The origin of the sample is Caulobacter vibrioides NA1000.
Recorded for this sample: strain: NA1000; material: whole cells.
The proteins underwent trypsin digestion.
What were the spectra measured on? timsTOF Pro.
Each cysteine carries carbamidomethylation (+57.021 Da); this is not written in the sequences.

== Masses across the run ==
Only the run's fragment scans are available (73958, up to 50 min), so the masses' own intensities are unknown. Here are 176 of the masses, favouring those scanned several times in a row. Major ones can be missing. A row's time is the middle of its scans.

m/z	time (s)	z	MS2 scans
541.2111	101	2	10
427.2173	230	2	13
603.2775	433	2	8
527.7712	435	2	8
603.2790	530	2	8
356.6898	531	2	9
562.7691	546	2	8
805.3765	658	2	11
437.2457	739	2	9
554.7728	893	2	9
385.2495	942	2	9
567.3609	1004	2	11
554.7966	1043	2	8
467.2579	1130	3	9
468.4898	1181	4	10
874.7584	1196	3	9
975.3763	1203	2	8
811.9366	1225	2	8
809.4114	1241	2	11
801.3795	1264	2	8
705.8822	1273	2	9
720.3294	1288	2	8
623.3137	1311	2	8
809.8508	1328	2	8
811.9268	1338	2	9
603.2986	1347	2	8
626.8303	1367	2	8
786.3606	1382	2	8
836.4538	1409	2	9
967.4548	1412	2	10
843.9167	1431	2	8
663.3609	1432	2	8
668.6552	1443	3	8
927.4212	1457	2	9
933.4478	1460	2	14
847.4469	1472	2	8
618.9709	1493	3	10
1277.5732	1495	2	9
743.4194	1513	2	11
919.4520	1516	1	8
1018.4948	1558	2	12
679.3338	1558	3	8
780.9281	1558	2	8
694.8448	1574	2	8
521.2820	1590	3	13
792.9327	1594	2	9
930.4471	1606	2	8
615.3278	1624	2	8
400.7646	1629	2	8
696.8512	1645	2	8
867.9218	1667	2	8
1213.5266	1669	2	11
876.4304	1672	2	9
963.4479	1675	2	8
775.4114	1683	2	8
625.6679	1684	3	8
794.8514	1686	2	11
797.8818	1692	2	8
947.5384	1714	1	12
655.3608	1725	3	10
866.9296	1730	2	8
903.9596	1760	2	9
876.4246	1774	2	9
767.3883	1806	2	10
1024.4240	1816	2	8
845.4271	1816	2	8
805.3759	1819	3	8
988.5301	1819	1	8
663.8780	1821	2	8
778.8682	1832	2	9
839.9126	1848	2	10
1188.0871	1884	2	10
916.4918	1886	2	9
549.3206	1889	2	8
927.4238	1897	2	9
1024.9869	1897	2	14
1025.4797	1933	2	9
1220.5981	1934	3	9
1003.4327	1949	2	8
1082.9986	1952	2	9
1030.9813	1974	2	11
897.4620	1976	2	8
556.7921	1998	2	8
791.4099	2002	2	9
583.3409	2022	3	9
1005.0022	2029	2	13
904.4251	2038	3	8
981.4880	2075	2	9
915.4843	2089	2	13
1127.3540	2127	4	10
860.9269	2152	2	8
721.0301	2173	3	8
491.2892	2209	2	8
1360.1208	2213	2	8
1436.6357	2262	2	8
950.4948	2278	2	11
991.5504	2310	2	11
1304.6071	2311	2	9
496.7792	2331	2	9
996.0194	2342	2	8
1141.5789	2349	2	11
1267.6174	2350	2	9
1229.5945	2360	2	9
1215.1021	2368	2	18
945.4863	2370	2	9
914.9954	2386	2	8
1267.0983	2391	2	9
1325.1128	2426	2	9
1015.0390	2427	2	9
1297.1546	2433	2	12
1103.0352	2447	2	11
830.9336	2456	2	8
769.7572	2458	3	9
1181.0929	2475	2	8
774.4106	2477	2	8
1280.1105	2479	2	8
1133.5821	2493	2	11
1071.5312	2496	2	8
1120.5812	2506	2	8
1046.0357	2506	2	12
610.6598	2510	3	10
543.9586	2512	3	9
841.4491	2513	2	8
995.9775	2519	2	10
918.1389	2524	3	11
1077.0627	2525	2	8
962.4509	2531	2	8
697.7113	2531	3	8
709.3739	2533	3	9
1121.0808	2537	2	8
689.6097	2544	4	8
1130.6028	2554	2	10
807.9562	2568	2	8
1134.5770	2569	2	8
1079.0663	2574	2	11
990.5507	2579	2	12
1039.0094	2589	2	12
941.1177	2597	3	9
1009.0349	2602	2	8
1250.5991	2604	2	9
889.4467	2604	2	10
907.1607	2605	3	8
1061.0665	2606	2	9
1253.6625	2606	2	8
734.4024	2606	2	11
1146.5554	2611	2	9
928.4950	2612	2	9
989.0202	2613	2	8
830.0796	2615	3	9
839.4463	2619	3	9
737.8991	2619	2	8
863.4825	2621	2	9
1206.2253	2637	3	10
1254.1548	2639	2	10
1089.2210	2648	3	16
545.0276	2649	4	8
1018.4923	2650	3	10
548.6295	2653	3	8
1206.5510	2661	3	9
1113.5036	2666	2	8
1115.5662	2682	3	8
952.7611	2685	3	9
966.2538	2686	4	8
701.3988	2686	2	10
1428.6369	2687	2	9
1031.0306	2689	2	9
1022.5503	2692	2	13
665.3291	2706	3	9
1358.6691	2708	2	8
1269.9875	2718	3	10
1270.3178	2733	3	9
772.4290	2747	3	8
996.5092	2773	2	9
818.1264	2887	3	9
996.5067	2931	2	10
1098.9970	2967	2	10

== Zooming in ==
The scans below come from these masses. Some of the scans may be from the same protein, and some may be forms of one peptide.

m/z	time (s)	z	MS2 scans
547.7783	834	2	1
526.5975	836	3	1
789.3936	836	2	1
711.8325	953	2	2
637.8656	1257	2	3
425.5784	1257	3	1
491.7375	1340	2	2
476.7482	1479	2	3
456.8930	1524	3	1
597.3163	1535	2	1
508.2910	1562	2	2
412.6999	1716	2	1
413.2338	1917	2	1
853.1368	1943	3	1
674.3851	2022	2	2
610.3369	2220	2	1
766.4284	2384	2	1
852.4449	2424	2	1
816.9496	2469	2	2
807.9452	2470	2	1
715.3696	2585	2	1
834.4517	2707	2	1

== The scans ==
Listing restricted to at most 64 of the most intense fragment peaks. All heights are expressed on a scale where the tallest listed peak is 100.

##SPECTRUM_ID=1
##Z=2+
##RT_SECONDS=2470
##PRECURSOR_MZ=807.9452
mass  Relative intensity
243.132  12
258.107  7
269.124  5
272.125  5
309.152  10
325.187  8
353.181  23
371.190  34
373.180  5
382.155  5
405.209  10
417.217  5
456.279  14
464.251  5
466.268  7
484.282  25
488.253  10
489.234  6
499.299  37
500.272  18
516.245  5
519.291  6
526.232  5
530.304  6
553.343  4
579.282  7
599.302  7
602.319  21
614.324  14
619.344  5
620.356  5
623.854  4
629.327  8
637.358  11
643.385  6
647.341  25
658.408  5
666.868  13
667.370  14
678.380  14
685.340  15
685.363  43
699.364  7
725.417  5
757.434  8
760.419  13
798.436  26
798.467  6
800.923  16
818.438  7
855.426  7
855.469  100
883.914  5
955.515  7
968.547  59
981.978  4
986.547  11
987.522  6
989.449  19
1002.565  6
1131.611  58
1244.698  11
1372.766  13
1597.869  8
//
First choice: LEQLYLGLADQT(-18.01)LR (80%)
From: Phosphate-binding protein (CCNA_01583, A0A0H3C9T4), if the peptide is right
Peak annotations:
ion	m/z
b2	243.132
int. EQ	258.107
int. QT(-18.01)L	325.187
b3-H2O	353.181
b3	371.190
a4	456.279
b4-H2O	466.268
b4	484.282
y4	499.299
y5	614.324
a5	619.344
b5-H2O	629.327
b5	647.341
y12-NH3^2+	678.380
y6	685.363
b6	760.419
y7	798.436
y8	855.469
y9	968.547
y10	1131.611
y11	1244.698
y12	1372.766

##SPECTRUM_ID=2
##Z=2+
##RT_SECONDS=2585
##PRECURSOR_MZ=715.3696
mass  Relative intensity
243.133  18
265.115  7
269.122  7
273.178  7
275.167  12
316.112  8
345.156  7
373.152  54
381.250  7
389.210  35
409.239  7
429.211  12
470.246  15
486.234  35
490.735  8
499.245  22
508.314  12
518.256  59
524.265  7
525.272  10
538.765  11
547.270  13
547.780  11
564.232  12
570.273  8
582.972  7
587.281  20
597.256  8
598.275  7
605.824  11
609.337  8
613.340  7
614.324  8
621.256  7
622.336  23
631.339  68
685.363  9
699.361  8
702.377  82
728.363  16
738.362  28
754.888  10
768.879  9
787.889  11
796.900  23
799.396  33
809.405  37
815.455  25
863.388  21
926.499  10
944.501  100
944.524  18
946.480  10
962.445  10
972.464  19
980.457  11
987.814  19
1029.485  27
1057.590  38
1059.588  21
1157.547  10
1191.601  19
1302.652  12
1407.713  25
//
First choice: DAWIELAIEGGAGK (99%)
From: Phosphate-binding protein (CCNA_01583, A0A0H3C9T4)
Peak annotations:
ion	m/z
int. IE	243.133
y3	275.167
a3	345.156
b3	373.152
y5	389.210
int. WIE	429.211
b4	486.234
y6	518.256
y12^2+	622.336
y7	631.339
y8	702.377
b6	728.363
b7	799.396
y9	815.455
y10-H2O	926.499
y10	944.501
y11	1057.590
Another precursor seems to contribute: EYVGHGHTVIVQSGAGLGAGYADDVYVK/4 at m/z 716.35, with y4 508.314, y6 738.362, y7 809.405, y8 972.464, b9 980.457, y9 1029.485, y11 1157.547

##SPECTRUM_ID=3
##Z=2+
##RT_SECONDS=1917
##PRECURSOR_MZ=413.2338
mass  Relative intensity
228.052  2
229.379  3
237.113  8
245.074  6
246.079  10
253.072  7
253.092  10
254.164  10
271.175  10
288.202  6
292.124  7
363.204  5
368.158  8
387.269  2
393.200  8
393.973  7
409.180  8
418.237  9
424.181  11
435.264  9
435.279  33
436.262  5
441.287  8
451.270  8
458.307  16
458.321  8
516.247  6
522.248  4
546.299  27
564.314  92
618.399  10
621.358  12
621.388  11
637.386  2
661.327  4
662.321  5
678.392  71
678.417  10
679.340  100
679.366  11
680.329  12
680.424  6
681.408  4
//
First choice: FGYAVLR (95%)
From: Very-short-patch-repair endonuclease (CCNA_00426, A0A0H3C4M6)
Peak annotations:
ion	m/z
y2-NH3	271.175
y2	288.202
b3	368.158
y3	387.269
y4	458.307
y6	678.392

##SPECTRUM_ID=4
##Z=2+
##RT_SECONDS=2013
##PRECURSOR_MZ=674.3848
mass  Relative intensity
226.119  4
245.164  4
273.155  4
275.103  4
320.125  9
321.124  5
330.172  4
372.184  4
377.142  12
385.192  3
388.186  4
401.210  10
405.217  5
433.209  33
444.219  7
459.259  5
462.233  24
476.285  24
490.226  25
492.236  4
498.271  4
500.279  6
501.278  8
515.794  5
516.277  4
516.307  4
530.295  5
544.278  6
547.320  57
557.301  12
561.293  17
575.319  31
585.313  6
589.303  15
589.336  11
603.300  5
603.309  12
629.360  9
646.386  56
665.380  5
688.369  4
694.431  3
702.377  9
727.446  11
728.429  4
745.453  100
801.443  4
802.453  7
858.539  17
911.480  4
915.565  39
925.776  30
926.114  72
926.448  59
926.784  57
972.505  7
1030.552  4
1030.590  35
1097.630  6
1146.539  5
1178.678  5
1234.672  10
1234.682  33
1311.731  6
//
First choice: IGFDGIVVASNKK (99%)
From: Phosphate-binding protein (CCNA_01583, A0A0H3C9T4)
Peak annotations:
ion	m/z
int. GFD	320.125
int. VASN	372.184
int. GFDG	377.142
int. ASNK	401.210
b4	433.209
y4-NH3	459.259
a5	462.233
y4	476.285
b5	490.226
y10^2+	515.794
y5-NH3	530.295
y5	547.320
a6	575.319
b6-H2O	585.313
y11^2+	589.336
b6	603.309
y6-NH3	629.360
y6	646.386
p-H2O^2+	665.380
b7	702.377
y7-H2O	727.446
y7-NH3	728.429
y7	745.453
b8	801.443
y8	858.539
y9	915.565
y10	1030.590
y12	1234.682

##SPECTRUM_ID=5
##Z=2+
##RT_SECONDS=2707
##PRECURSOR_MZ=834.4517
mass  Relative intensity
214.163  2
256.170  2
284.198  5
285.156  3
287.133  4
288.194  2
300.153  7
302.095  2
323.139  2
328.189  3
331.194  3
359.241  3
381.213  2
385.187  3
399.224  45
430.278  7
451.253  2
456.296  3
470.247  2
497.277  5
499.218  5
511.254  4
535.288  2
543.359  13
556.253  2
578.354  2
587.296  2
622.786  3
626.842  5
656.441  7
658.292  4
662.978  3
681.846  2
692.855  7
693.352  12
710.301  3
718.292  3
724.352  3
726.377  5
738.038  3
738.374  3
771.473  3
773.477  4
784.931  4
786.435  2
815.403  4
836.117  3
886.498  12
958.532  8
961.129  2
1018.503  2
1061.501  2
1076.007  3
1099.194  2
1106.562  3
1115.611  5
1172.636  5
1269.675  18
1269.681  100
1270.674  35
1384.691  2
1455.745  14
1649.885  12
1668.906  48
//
First choice: VLADPGGTADDILAALR (99%)
From: Very-short-patch-repair endonuclease (CCNA_00426, A0A0H3C4M6)
Peak annotations:
ion	m/z
b3	284.198
int. GGTA	287.133
int. LAD	300.153
y3	359.241
b4-H2O	381.213
b4	399.224
y4	430.278
int. PGGTAD	499.218
b6-H2O	535.288
y5	543.359
y13-NH3^2+	626.842
y6	656.441
y14^2+	692.855
b8-H2O	693.352
y7	771.473
y16^2+	784.931
y8	886.498
y11	1115.611
y12	1172.636
y13	1269.681
y13 isotope	1270.674
y14	1384.691
y15	1455.745

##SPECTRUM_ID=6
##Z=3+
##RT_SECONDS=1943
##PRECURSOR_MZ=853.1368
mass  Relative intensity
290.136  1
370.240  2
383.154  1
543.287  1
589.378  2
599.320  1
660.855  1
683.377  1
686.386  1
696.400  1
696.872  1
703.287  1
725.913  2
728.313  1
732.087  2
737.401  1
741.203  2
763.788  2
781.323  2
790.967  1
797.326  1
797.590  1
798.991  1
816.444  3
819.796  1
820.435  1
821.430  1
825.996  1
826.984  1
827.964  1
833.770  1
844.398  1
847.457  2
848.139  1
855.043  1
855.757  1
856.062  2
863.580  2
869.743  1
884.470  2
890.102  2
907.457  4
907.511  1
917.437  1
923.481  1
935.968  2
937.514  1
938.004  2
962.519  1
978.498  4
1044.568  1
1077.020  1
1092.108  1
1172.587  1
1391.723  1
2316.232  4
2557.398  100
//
First choice: IKGASINGVKPTAQTIASGQYPLSR (90%)
From: Phosphate-binding protein (CCNA_01583, A0A0H3C9T4)
Peak annotations:
ion	m/z
b4	370.240
y12^2+	660.855
y7	820.435
b17^2+	825.996
p-NH3^3+	847.457
y8	907.457
y18^2+	937.514
y9	978.498
b22^2+	1092.108
y13	1391.723
y23	2316.232

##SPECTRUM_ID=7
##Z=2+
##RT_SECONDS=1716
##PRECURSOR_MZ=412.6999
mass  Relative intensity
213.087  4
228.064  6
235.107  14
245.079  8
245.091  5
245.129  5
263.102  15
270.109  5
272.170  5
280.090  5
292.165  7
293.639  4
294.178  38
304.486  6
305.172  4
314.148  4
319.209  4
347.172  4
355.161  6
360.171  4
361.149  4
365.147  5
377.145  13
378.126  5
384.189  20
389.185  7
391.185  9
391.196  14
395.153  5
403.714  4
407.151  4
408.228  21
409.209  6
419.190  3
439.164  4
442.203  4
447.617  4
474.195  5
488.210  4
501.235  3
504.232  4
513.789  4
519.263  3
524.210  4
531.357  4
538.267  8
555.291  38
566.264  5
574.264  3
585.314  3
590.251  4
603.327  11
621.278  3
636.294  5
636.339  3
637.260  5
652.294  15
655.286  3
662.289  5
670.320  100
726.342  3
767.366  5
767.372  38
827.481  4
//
First choice: GPDFNFK (99%)
From: Phosphate-binding protein (CCNA_01583, A0A0H3C9T4)
Peak annotations:
ion	m/z
int. PD	213.087
int. DF-CO	235.107
int. DF	263.102
b3	270.109
y2	294.178
int. DFN	377.145
y6^2+	384.189
y3-NH3	391.196
y3	408.228
int. PDFN	474.195
int. DFNF	524.210
y4-NH3	538.267
y4	555.291
y5	670.320
y6	767.372

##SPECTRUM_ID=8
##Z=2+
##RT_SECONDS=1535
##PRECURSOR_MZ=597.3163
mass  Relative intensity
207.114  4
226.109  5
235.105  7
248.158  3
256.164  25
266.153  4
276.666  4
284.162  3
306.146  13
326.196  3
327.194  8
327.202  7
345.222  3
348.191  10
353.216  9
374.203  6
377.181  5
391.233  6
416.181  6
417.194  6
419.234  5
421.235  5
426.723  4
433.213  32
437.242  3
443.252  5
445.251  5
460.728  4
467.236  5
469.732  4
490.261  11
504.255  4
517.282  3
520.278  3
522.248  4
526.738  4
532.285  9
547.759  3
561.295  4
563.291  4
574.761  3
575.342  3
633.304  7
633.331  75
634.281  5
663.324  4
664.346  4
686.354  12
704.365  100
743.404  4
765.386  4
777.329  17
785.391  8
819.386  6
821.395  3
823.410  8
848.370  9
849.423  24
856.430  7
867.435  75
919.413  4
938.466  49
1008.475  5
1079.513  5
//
First choice: AALAYATVGSNR (99%)
From: Glyoxalase family protein (CCNA_00112, A0A0H3C4I4)
Peak annotations:
ion	m/z
int. AY	235.105
b3	256.164
int. AYA	306.146
b4	327.202
int. LAY	348.191
y4-NH3	416.181
y4	433.213
y9-H2O^2+	460.728
y9^2+	469.732
b5	490.261
y10-H2O^2+	517.282
y5	532.285
b6	561.295
y6	633.331
y7-H2O	686.354
y7	704.365
b8-H2O	743.404
y8-H2O	849.423
y8	867.435
y9	938.466

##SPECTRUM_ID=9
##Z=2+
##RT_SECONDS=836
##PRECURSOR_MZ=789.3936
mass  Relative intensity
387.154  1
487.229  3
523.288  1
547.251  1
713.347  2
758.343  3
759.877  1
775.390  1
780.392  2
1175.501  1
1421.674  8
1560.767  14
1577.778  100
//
First choice: RSQDAAESARPYAR (60%)
From: ATP synthase gamma chain (atpG, B8H5I1), if the peptide is right
Peak annotations:
ion	m/z
b4	487.229
b7	758.343
p-H2O^2+	780.392
y13	1421.674
p	1577.778

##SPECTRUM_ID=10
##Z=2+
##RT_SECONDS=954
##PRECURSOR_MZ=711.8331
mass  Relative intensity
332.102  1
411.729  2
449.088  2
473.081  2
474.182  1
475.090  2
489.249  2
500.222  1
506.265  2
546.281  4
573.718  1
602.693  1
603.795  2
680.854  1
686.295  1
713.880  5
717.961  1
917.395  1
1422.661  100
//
First choice: SQ(+0.98)DAAESARPYAR (90%)
From: ATP synthase gamma chain (atpG, B8H5I1)
Peak annotations:
ion	m/z
b5	474.182
y4-NH3	489.249
y4	506.265
y10^2+	546.281
y11^2+	603.795
b9	917.395
p	1422.661

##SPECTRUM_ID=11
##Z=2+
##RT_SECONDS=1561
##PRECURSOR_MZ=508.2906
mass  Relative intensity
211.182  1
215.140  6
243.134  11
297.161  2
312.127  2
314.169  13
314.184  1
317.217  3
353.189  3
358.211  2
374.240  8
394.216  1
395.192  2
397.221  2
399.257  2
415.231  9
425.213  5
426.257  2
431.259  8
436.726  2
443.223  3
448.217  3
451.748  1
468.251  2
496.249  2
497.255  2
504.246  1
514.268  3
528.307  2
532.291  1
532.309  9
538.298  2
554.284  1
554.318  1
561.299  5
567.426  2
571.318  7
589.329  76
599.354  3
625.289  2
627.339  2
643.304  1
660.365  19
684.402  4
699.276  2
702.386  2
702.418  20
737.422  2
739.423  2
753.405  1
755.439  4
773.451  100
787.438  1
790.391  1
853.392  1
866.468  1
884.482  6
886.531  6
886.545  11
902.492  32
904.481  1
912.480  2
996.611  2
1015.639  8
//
First choice: IEALGTGGGIK (99%)
From: Phosphate-binding protein (CCNA_01583, A0A0H3C9T4)
Peak annotations:
ion	m/z
a2	215.140
b2	243.134
b3	314.169
y3	317.217
y4	374.240
y5	431.259
y10^2+	451.748
y6	532.309
y7-H2O	571.318
y7	589.329
y8-H2O	684.402
y8	702.418
y9-H2O	755.439
y9	773.451
y10-H2O	884.482
y10	902.492
Another precursor seems to contribute: KLIVLSEGR/2 at m/z 507.82, with y4 448.217, y5 561.299, y6 660.365, y8 886.531

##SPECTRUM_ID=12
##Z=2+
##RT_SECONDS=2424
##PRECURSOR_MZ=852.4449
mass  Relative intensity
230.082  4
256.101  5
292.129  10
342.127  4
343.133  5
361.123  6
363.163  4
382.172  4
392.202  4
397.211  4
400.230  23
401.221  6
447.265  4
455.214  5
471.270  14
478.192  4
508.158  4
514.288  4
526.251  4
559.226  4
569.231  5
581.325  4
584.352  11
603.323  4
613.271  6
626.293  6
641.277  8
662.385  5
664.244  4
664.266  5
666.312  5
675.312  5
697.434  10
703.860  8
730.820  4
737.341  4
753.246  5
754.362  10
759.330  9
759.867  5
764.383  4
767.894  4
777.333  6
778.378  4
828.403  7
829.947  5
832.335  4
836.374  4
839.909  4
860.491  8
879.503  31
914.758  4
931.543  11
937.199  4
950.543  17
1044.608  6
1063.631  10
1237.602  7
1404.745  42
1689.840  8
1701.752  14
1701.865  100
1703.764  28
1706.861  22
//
First choice: IGEPDEIAGAAVYLASK (90%)
From: D-xylose 1-dehydrogenase (CCNA_03172, A0A0H3CCJ8)
Peak annotations:
ion	m/z
b4	397.211
int. AVYL	447.265
int. PDEI	455.214
int. PDEIA	526.251
y5	581.325
b6	641.277
y6-H2O	662.385
b7	754.362
y9	879.503
y10	950.543
y11	1063.631
y14	1404.745

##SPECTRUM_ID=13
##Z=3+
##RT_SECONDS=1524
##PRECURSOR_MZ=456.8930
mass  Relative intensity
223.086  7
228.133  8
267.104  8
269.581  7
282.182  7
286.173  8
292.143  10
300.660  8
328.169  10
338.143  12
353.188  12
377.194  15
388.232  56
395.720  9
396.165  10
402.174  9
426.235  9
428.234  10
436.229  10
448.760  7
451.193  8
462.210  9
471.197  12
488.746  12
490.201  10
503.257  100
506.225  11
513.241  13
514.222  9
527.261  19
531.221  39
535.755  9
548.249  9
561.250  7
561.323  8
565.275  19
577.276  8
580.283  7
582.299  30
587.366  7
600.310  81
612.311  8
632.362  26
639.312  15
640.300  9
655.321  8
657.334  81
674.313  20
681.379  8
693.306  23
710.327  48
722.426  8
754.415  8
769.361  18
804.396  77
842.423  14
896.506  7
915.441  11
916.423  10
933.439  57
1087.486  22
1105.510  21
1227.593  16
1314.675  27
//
First choice: NLAHEFGPDNVR (99%)
From: D-xylose 1-dehydrogenase (CCNA_03172, A0A0H3CCJ8)
Peak annotations:
ion	m/z
b2	228.133
y5-NH3^2+	292.143
y5^2+	300.660
int. AHE	338.143
y3	388.232
b4	436.229
int. HEFG	471.197
y4	503.257
y9^2+	535.755
b10^2+	548.249
b5	565.275
y5-H2O	582.299
y5	600.310
y6-H2O	639.312
y6-NH3	640.300
y6	657.334
b7	769.361
y7	804.396
y8-H2O	915.441
y8-NH3	916.423
y8	933.439

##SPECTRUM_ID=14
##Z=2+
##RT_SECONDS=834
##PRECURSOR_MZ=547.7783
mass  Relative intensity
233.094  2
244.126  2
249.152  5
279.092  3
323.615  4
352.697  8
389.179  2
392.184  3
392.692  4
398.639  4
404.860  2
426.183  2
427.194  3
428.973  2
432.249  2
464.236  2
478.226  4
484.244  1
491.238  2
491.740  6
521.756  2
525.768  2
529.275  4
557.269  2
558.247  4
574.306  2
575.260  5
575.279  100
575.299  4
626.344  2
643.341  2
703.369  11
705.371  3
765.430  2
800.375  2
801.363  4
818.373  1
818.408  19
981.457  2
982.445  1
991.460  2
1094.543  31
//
First choice: LYDKPSTDR (99%)
From: Deoxyribodipyrimidine photo-lyase (CCNA_01495, A0A0H3C7H5)
Peak annotations:
ion	m/z
b3	392.184
y4	478.226
y8^2+	491.238
y5-H2O	557.269
y5-NH3	558.247
y5	575.279
y6	703.369
y7-H2O	800.375
y7-NH3	801.363
y7	818.408
y8	981.457
p	1094.543

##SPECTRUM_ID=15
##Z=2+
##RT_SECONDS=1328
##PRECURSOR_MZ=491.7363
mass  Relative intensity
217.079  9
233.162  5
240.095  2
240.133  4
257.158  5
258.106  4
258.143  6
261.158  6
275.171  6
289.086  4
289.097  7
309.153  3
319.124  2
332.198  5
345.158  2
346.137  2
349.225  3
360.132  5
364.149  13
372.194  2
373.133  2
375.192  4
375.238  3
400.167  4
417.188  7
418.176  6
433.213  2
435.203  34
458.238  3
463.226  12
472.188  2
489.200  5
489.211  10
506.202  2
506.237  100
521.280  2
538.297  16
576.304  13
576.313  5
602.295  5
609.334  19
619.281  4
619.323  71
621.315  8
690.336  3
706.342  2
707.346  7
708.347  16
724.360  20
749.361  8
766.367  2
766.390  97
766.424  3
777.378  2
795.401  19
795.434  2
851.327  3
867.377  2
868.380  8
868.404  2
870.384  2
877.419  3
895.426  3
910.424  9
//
First choice: SEFLACQK (99%)
From: Phosphate-binding protein (CCNA_01583, A0A0H3C9T4)
Peak annotations:
ion	m/z
b2	217.079
int. FL-CO	233.162
y2-H2O	257.158
y2-NH3	258.143
int. FL	261.158
y2	275.171
int. CQ	289.097
int. FLA	332.198
int. LAC	345.158
b3-H2O	346.137
int. ACQ	360.132
b3	364.149
y6-NH3^2+	375.192
y3-H2O	417.188
y3-NH3	418.176
y3	435.203
y4-NH3	489.211
y4	506.237
y5-NH3	602.295
y5	619.323
y6-NH3	749.361
y6	766.390
y7-H2O	877.419
y7	895.426
Another precursor seems to contribute: ADADAYLSR/2 at m/z 491.23, with b3 258.106, b4 373.133, y4 538.297, y5 609.334, y6 724.360, y7 795.401, y8 910.424

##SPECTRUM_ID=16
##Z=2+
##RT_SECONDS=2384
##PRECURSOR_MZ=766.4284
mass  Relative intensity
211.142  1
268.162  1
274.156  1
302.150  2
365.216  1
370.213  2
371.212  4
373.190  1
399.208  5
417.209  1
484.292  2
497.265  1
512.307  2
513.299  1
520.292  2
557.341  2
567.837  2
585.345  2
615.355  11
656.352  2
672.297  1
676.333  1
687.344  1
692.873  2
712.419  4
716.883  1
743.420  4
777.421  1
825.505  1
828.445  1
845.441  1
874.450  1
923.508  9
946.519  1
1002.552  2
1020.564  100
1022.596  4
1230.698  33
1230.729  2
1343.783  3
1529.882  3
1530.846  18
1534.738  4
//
First choice: GMIPLPPAVHIQMK (99%)
From: Phosphate-binding protein (CCNA_01583, A0A0H3C9T4)
Peak annotations:
ion	m/z
int. IP	211.142
a3	274.156
b3	302.150
int. PPAV	365.216
a4	371.212
int. IQM	373.190
b4	399.208
int. PPAVHI	615.355
y5	656.352
b8	777.421
y8	923.508
y9	1020.564
y11	1230.698
y12	1343.783

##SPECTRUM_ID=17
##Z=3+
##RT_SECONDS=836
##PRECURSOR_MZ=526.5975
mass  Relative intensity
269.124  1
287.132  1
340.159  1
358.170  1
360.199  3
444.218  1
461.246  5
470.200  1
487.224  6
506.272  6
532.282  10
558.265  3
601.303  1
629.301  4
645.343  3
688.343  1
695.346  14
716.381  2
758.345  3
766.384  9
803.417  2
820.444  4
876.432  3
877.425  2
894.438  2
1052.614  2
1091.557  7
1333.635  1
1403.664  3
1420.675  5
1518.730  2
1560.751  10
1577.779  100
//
First choice: RSQDAAESARPYAR (90%)
From: ATP synthase gamma chain (atpG, B8H5I1)
Peak annotations:
ion	m/z
b4-NH3	470.200
b4	487.224
y4	506.272
b5	558.265
a6	601.303
b6	629.301
y5-NH3	645.343
y6-NH3	716.381
b7	758.345
y7-NH3	803.417
y7	820.444
y10	1091.557
b13	1403.664
p	1577.779
Another precursor seems to contribute: GTQAYATAGGR/2 at m/z 526.76, with b4 358.170, y4 360.199, y5 461.246, y6 532.282, y7 695.346, y8 766.384, y9 894.438

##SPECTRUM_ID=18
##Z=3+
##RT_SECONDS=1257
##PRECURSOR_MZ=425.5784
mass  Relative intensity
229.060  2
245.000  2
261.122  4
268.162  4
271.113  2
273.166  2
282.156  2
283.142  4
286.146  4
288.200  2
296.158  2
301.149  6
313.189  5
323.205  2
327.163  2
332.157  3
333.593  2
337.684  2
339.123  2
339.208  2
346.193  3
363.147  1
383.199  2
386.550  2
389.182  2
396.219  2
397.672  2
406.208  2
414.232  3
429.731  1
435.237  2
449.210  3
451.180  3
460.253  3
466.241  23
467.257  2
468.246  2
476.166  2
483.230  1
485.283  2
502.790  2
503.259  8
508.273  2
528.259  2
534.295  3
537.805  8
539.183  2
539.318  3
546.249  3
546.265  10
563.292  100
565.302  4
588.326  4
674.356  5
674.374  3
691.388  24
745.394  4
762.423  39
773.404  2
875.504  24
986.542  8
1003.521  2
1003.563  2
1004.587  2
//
First choice: VTAQLAKPYAGR (99%)
From: ATP synthase gamma chain (atpG, B8H5I1)
Peak annotations:
ion	m/z
int. PY	261.122
y5^2+	282.156
y3-NH3	286.146
int. TAQ	301.149
int. PYA	332.157
y6-NH3^2+	337.684
y6^2+	346.193
b4-NH3	383.199
int. PYAG	389.182
int. TAQL	414.232
y4-NH3	449.210
int. AKPY	460.253
y4	466.241
y10^2+	537.805
y5-NH3	546.265
y5	563.292
y11^2+	588.326
y6-NH3	674.356
y6	691.388
y7-NH3	745.394
y7	762.423
y8	875.504
y9-NH3	986.542
y9	1003.563

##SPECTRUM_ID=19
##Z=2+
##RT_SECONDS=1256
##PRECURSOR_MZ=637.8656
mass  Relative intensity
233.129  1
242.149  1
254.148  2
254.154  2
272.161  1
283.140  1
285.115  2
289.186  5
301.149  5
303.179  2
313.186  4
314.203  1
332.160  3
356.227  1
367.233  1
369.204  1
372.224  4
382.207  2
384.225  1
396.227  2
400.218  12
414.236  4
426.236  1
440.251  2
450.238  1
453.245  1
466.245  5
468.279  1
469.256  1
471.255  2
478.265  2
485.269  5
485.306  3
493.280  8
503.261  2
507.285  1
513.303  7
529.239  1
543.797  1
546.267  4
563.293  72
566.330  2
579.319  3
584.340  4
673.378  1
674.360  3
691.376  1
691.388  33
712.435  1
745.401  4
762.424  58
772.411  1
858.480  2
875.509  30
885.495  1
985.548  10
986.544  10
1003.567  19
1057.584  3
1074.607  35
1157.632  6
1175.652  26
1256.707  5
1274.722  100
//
The same neutral mass as scan 18, in a different charge state and at about the same time. Recurring here: that scan's y4, y5, y6, y7, y8 and y9.
First choice: VTAQLAKPYAGR (99%)
From: ATP synthase gamma chain (atpG, B8H5I1)
Peak annotations:
ion	m/z
int. QL	242.149
b3-H2O	254.148
b3	272.161
int. TAQ-H2O	283.140
int. TAQ	301.149
y3	303.179
int. AQL	313.186
int. PYA	332.160
a4	372.224
b4-H2O	382.207
int. AQLA	384.225
b4	400.218
int. TAQL	414.236
y4	466.245
b9-NH3^2+	478.265
a5	485.306
b5	513.303
y5-NH3	546.267
y5	563.293
b6-H2O	566.330
y11-H2O^2+	579.319
b6	584.340
y6-NH3	674.360
y6	691.388
b7	712.435
y7-NH3	745.401
y7	762.424
y8-NH3	858.480
y8	875.509
y9-NH3	986.544
y9	1003.567
y10-NH3	1057.584
y10	1074.607
y11-H2O	1157.632
y11	1175.652
p	1274.722

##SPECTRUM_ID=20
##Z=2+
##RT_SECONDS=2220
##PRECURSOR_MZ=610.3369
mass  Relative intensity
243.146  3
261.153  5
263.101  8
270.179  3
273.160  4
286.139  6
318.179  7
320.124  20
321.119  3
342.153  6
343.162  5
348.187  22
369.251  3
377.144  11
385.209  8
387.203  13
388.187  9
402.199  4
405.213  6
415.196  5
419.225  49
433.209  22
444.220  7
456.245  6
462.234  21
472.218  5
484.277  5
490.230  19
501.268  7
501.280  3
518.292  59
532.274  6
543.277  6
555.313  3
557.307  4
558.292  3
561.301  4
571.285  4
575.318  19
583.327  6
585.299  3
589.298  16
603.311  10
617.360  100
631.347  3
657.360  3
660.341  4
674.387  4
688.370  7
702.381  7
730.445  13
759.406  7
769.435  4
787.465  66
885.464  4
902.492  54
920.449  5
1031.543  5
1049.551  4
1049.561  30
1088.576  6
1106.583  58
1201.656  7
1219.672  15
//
Against scan 4, the neutral mass is about 128.10 Da lighter. Recurring here: scan 4's b4, b5, b6 and b7. Shifted by that mass: scan 4's y4 to 348.187 (y3 here), y5 to 419.225 (y4 here), y6 to 518.292 (y5 here), y7 to 617.360 (y6 here), y8 to 730.445 (y7 here).
First choice: IGFDGIVVASNK (99%)
From: Phosphate-binding protein (CCNA_01583, A0A0H3C9T4)
Peak annotations:
ion	m/z
y2-H2O	243.146
y2	261.153
int. FD	263.101
int. GIV	270.179
int. DGI	286.139
b3	318.179
int. GFD	320.124
y3	348.187
int. GIVV	369.251
int. GFDG	377.144
int. DGIV	385.209
y4-NH3	402.199
a4	405.213
b4-H2O	415.196
y4	419.225
b4	433.209
a5	462.234
b5-H2O	472.218
b5	490.230
y5-NH3	501.268
y5	518.292
a6	575.318
b6-H2O	585.299
b6	603.311
y6	617.360
a7	674.387
b7	702.381
y7	730.445
y8	787.465
y9-NH3	885.464
y9	902.492
y10-H2O	1031.543
y10	1049.561
y11-H2O	1088.576
y11	1106.583
p	1219.672

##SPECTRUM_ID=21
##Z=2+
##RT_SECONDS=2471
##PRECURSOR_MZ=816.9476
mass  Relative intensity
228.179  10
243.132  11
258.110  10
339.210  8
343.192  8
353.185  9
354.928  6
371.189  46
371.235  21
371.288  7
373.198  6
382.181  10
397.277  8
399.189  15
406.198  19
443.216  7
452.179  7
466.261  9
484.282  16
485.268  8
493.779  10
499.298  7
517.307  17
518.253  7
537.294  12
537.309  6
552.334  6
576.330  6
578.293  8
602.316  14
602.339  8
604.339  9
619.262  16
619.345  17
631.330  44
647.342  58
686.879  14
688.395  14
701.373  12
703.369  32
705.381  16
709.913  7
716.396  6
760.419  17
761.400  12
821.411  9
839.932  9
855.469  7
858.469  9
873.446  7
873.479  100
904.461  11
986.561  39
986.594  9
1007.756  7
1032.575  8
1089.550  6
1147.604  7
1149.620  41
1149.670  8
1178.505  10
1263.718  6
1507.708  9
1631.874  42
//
First choice: LEQLYLGLADQTLR (99%)
From: Phosphate-binding protein (CCNA_01583, A0A0H3C9T4)
Peak annotations:
ion	m/z
b2	243.132
a3	343.192
b3-H2O	353.185
b3	371.189
y3-H2O	371.235
b4-H2O	466.261
b4	484.282
y9-NH3^2+	485.268
y9^2+	493.779
y4-H2O	499.298
y4	517.307
a5	619.345
b5	647.342
y12-H2O^2+	686.879
y6	703.369
b6	760.419
y8-H2O	855.469
y8	873.479
y9	986.561
y10	1149.620

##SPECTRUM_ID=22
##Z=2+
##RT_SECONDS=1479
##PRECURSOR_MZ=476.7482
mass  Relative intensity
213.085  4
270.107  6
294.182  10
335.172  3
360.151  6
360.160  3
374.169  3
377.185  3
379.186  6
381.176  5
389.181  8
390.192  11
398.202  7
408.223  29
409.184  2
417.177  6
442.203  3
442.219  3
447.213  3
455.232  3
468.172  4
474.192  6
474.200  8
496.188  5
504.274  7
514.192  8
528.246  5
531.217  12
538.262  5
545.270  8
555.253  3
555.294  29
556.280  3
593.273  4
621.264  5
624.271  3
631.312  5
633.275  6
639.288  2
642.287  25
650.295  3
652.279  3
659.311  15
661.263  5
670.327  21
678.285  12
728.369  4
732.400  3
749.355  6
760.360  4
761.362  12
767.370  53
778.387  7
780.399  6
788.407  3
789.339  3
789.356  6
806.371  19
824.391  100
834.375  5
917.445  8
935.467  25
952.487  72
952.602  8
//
Relative to scan 7, this peptide measures about 128.10 Da heavier. The peaks in common include scan 7's y2, y3, y4, y5 and y6. Moved by the same mass: scan 7's b3 to 398.202 (b4 here).
First choice: KGPDFNFK (99%)
From: Phosphate-binding protein (CCNA_01583, A0A0H3C9T4)
Peak annotations:
ion	m/z
int. PD	213.085
int. GPD	270.107
y2	294.182
int. PDF	360.151
b4-NH3	381.176
b4	398.202
y3	408.223
int. FNF	409.184
int. GPDF	417.177
int. PDFN	474.200
b5-NH3	528.246
y4-NH3	538.262
b5	545.270
y4	555.294
int. PDFNF	621.264
b6-NH3	642.287
b6	659.311
y5	670.327
y6-H2O	749.355
y6	767.370
a7	778.387
b7-NH3	789.356
b7	806.371
y7	824.391
p	952.487

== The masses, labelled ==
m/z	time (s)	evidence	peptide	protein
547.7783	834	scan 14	LYDKPSTDR	Deoxyribodipyrimidine photo-lyase (A0A0H3C7H5)
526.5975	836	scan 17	RSQDAAESARPYAR	atpG
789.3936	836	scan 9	RSQDAAESARPYAR (uncertain)	atpG, if the peptide is right
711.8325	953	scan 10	SQ(+0.98)DAAESARPYAR	atpG
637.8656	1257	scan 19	VTAQLAKPYAGR	atpG
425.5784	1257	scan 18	VTAQLAKPYAGR	atpG
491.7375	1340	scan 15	SEFLACQK	Phosphate-binding protein (A0A0H3C9T4)
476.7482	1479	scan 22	KGPDFNFK	Phosphate-binding protein (A0A0H3C9T4)
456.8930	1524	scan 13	NLAHEFGPDNVR	D-xylose 1-dehydrogenase (A0A0H3CCJ8)
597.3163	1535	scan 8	AALAYATVGSNR	Glyoxalase family protein (A0A0H3C4I4)
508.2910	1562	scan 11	IEALGTGGGIK	Phosphate-binding protein (A0A0H3C9T4)
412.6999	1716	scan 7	GPDFNFK	Phosphate-binding protein (A0A0H3C9T4)
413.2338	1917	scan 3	FGYAVLR	Very-short-patch-repair endonuclease (A0A0H3C4M6)
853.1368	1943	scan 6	IKGASINGVKPTAQTIASGQYPLSR	Phosphate-binding protein (A0A0H3C9T4)
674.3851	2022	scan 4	IGFDGIVVASNKK	Phosphate-binding protein (A0A0H3C9T4)
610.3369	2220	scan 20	IGFDGIVVASNK	Phosphate-binding protein (A0A0H3C9T4)
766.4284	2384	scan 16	GMIPLPPAVHIQMK	Phosphate-binding protein (A0A0H3C9T4)
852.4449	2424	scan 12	IGEPDEIAGAAVYLASK	D-xylose 1-dehydrogenase (A0A0H3CCJ8)
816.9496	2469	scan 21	LEQLYLGLADQTLR	Phosphate-binding protein (A0A0H3C9T4)
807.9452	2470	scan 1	LEQLYLGLADQT(-18.01)LR (uncertain)	Phosphate-binding protein (A0A0H3C9T4), if the peptide is right
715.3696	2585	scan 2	DAWIELAIEGGAGK	Phosphate-binding protein (A0A0H3C9T4)
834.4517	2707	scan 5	VLADPGGTADDILAALR	Very-short-patch-repair endonuclease (A0A0H3C4M6)

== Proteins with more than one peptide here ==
- Scans 2, 4, 6, 7, 11, 15, 16, 20, 21 and 22: 10 peptides of Phosphate-binding protein (CCNA_01583, A0A0H3C9T4). These scans cover residues 57-67, 90-97, 108-141, 178-191, 255-279 and 319-332 of its 346 residues. Scan 1 may belong here too.
- Scans 3 and 5: 2 peptides of Very-short-patch-repair endonuclease (CCNA_00426, A0A0H3C4M6). These scans cover residues 81-87 and 93-109 of its 114 residues.
- Scans 10, 17, 18 and 19: 3 peptides of ATP synthase gamma chain (atpG, B8H5I1). These scans cover residues 34-47 and 124-135 of its 291 residues. Scan 9 may belong here too.
- Scans 12 and 13: 2 peptides of D-xylose 1-dehydrogenase (CCNA_03172, A0A0H3CCJ8). These scans cover residues 173-184 and 220-236 of its 254 residues.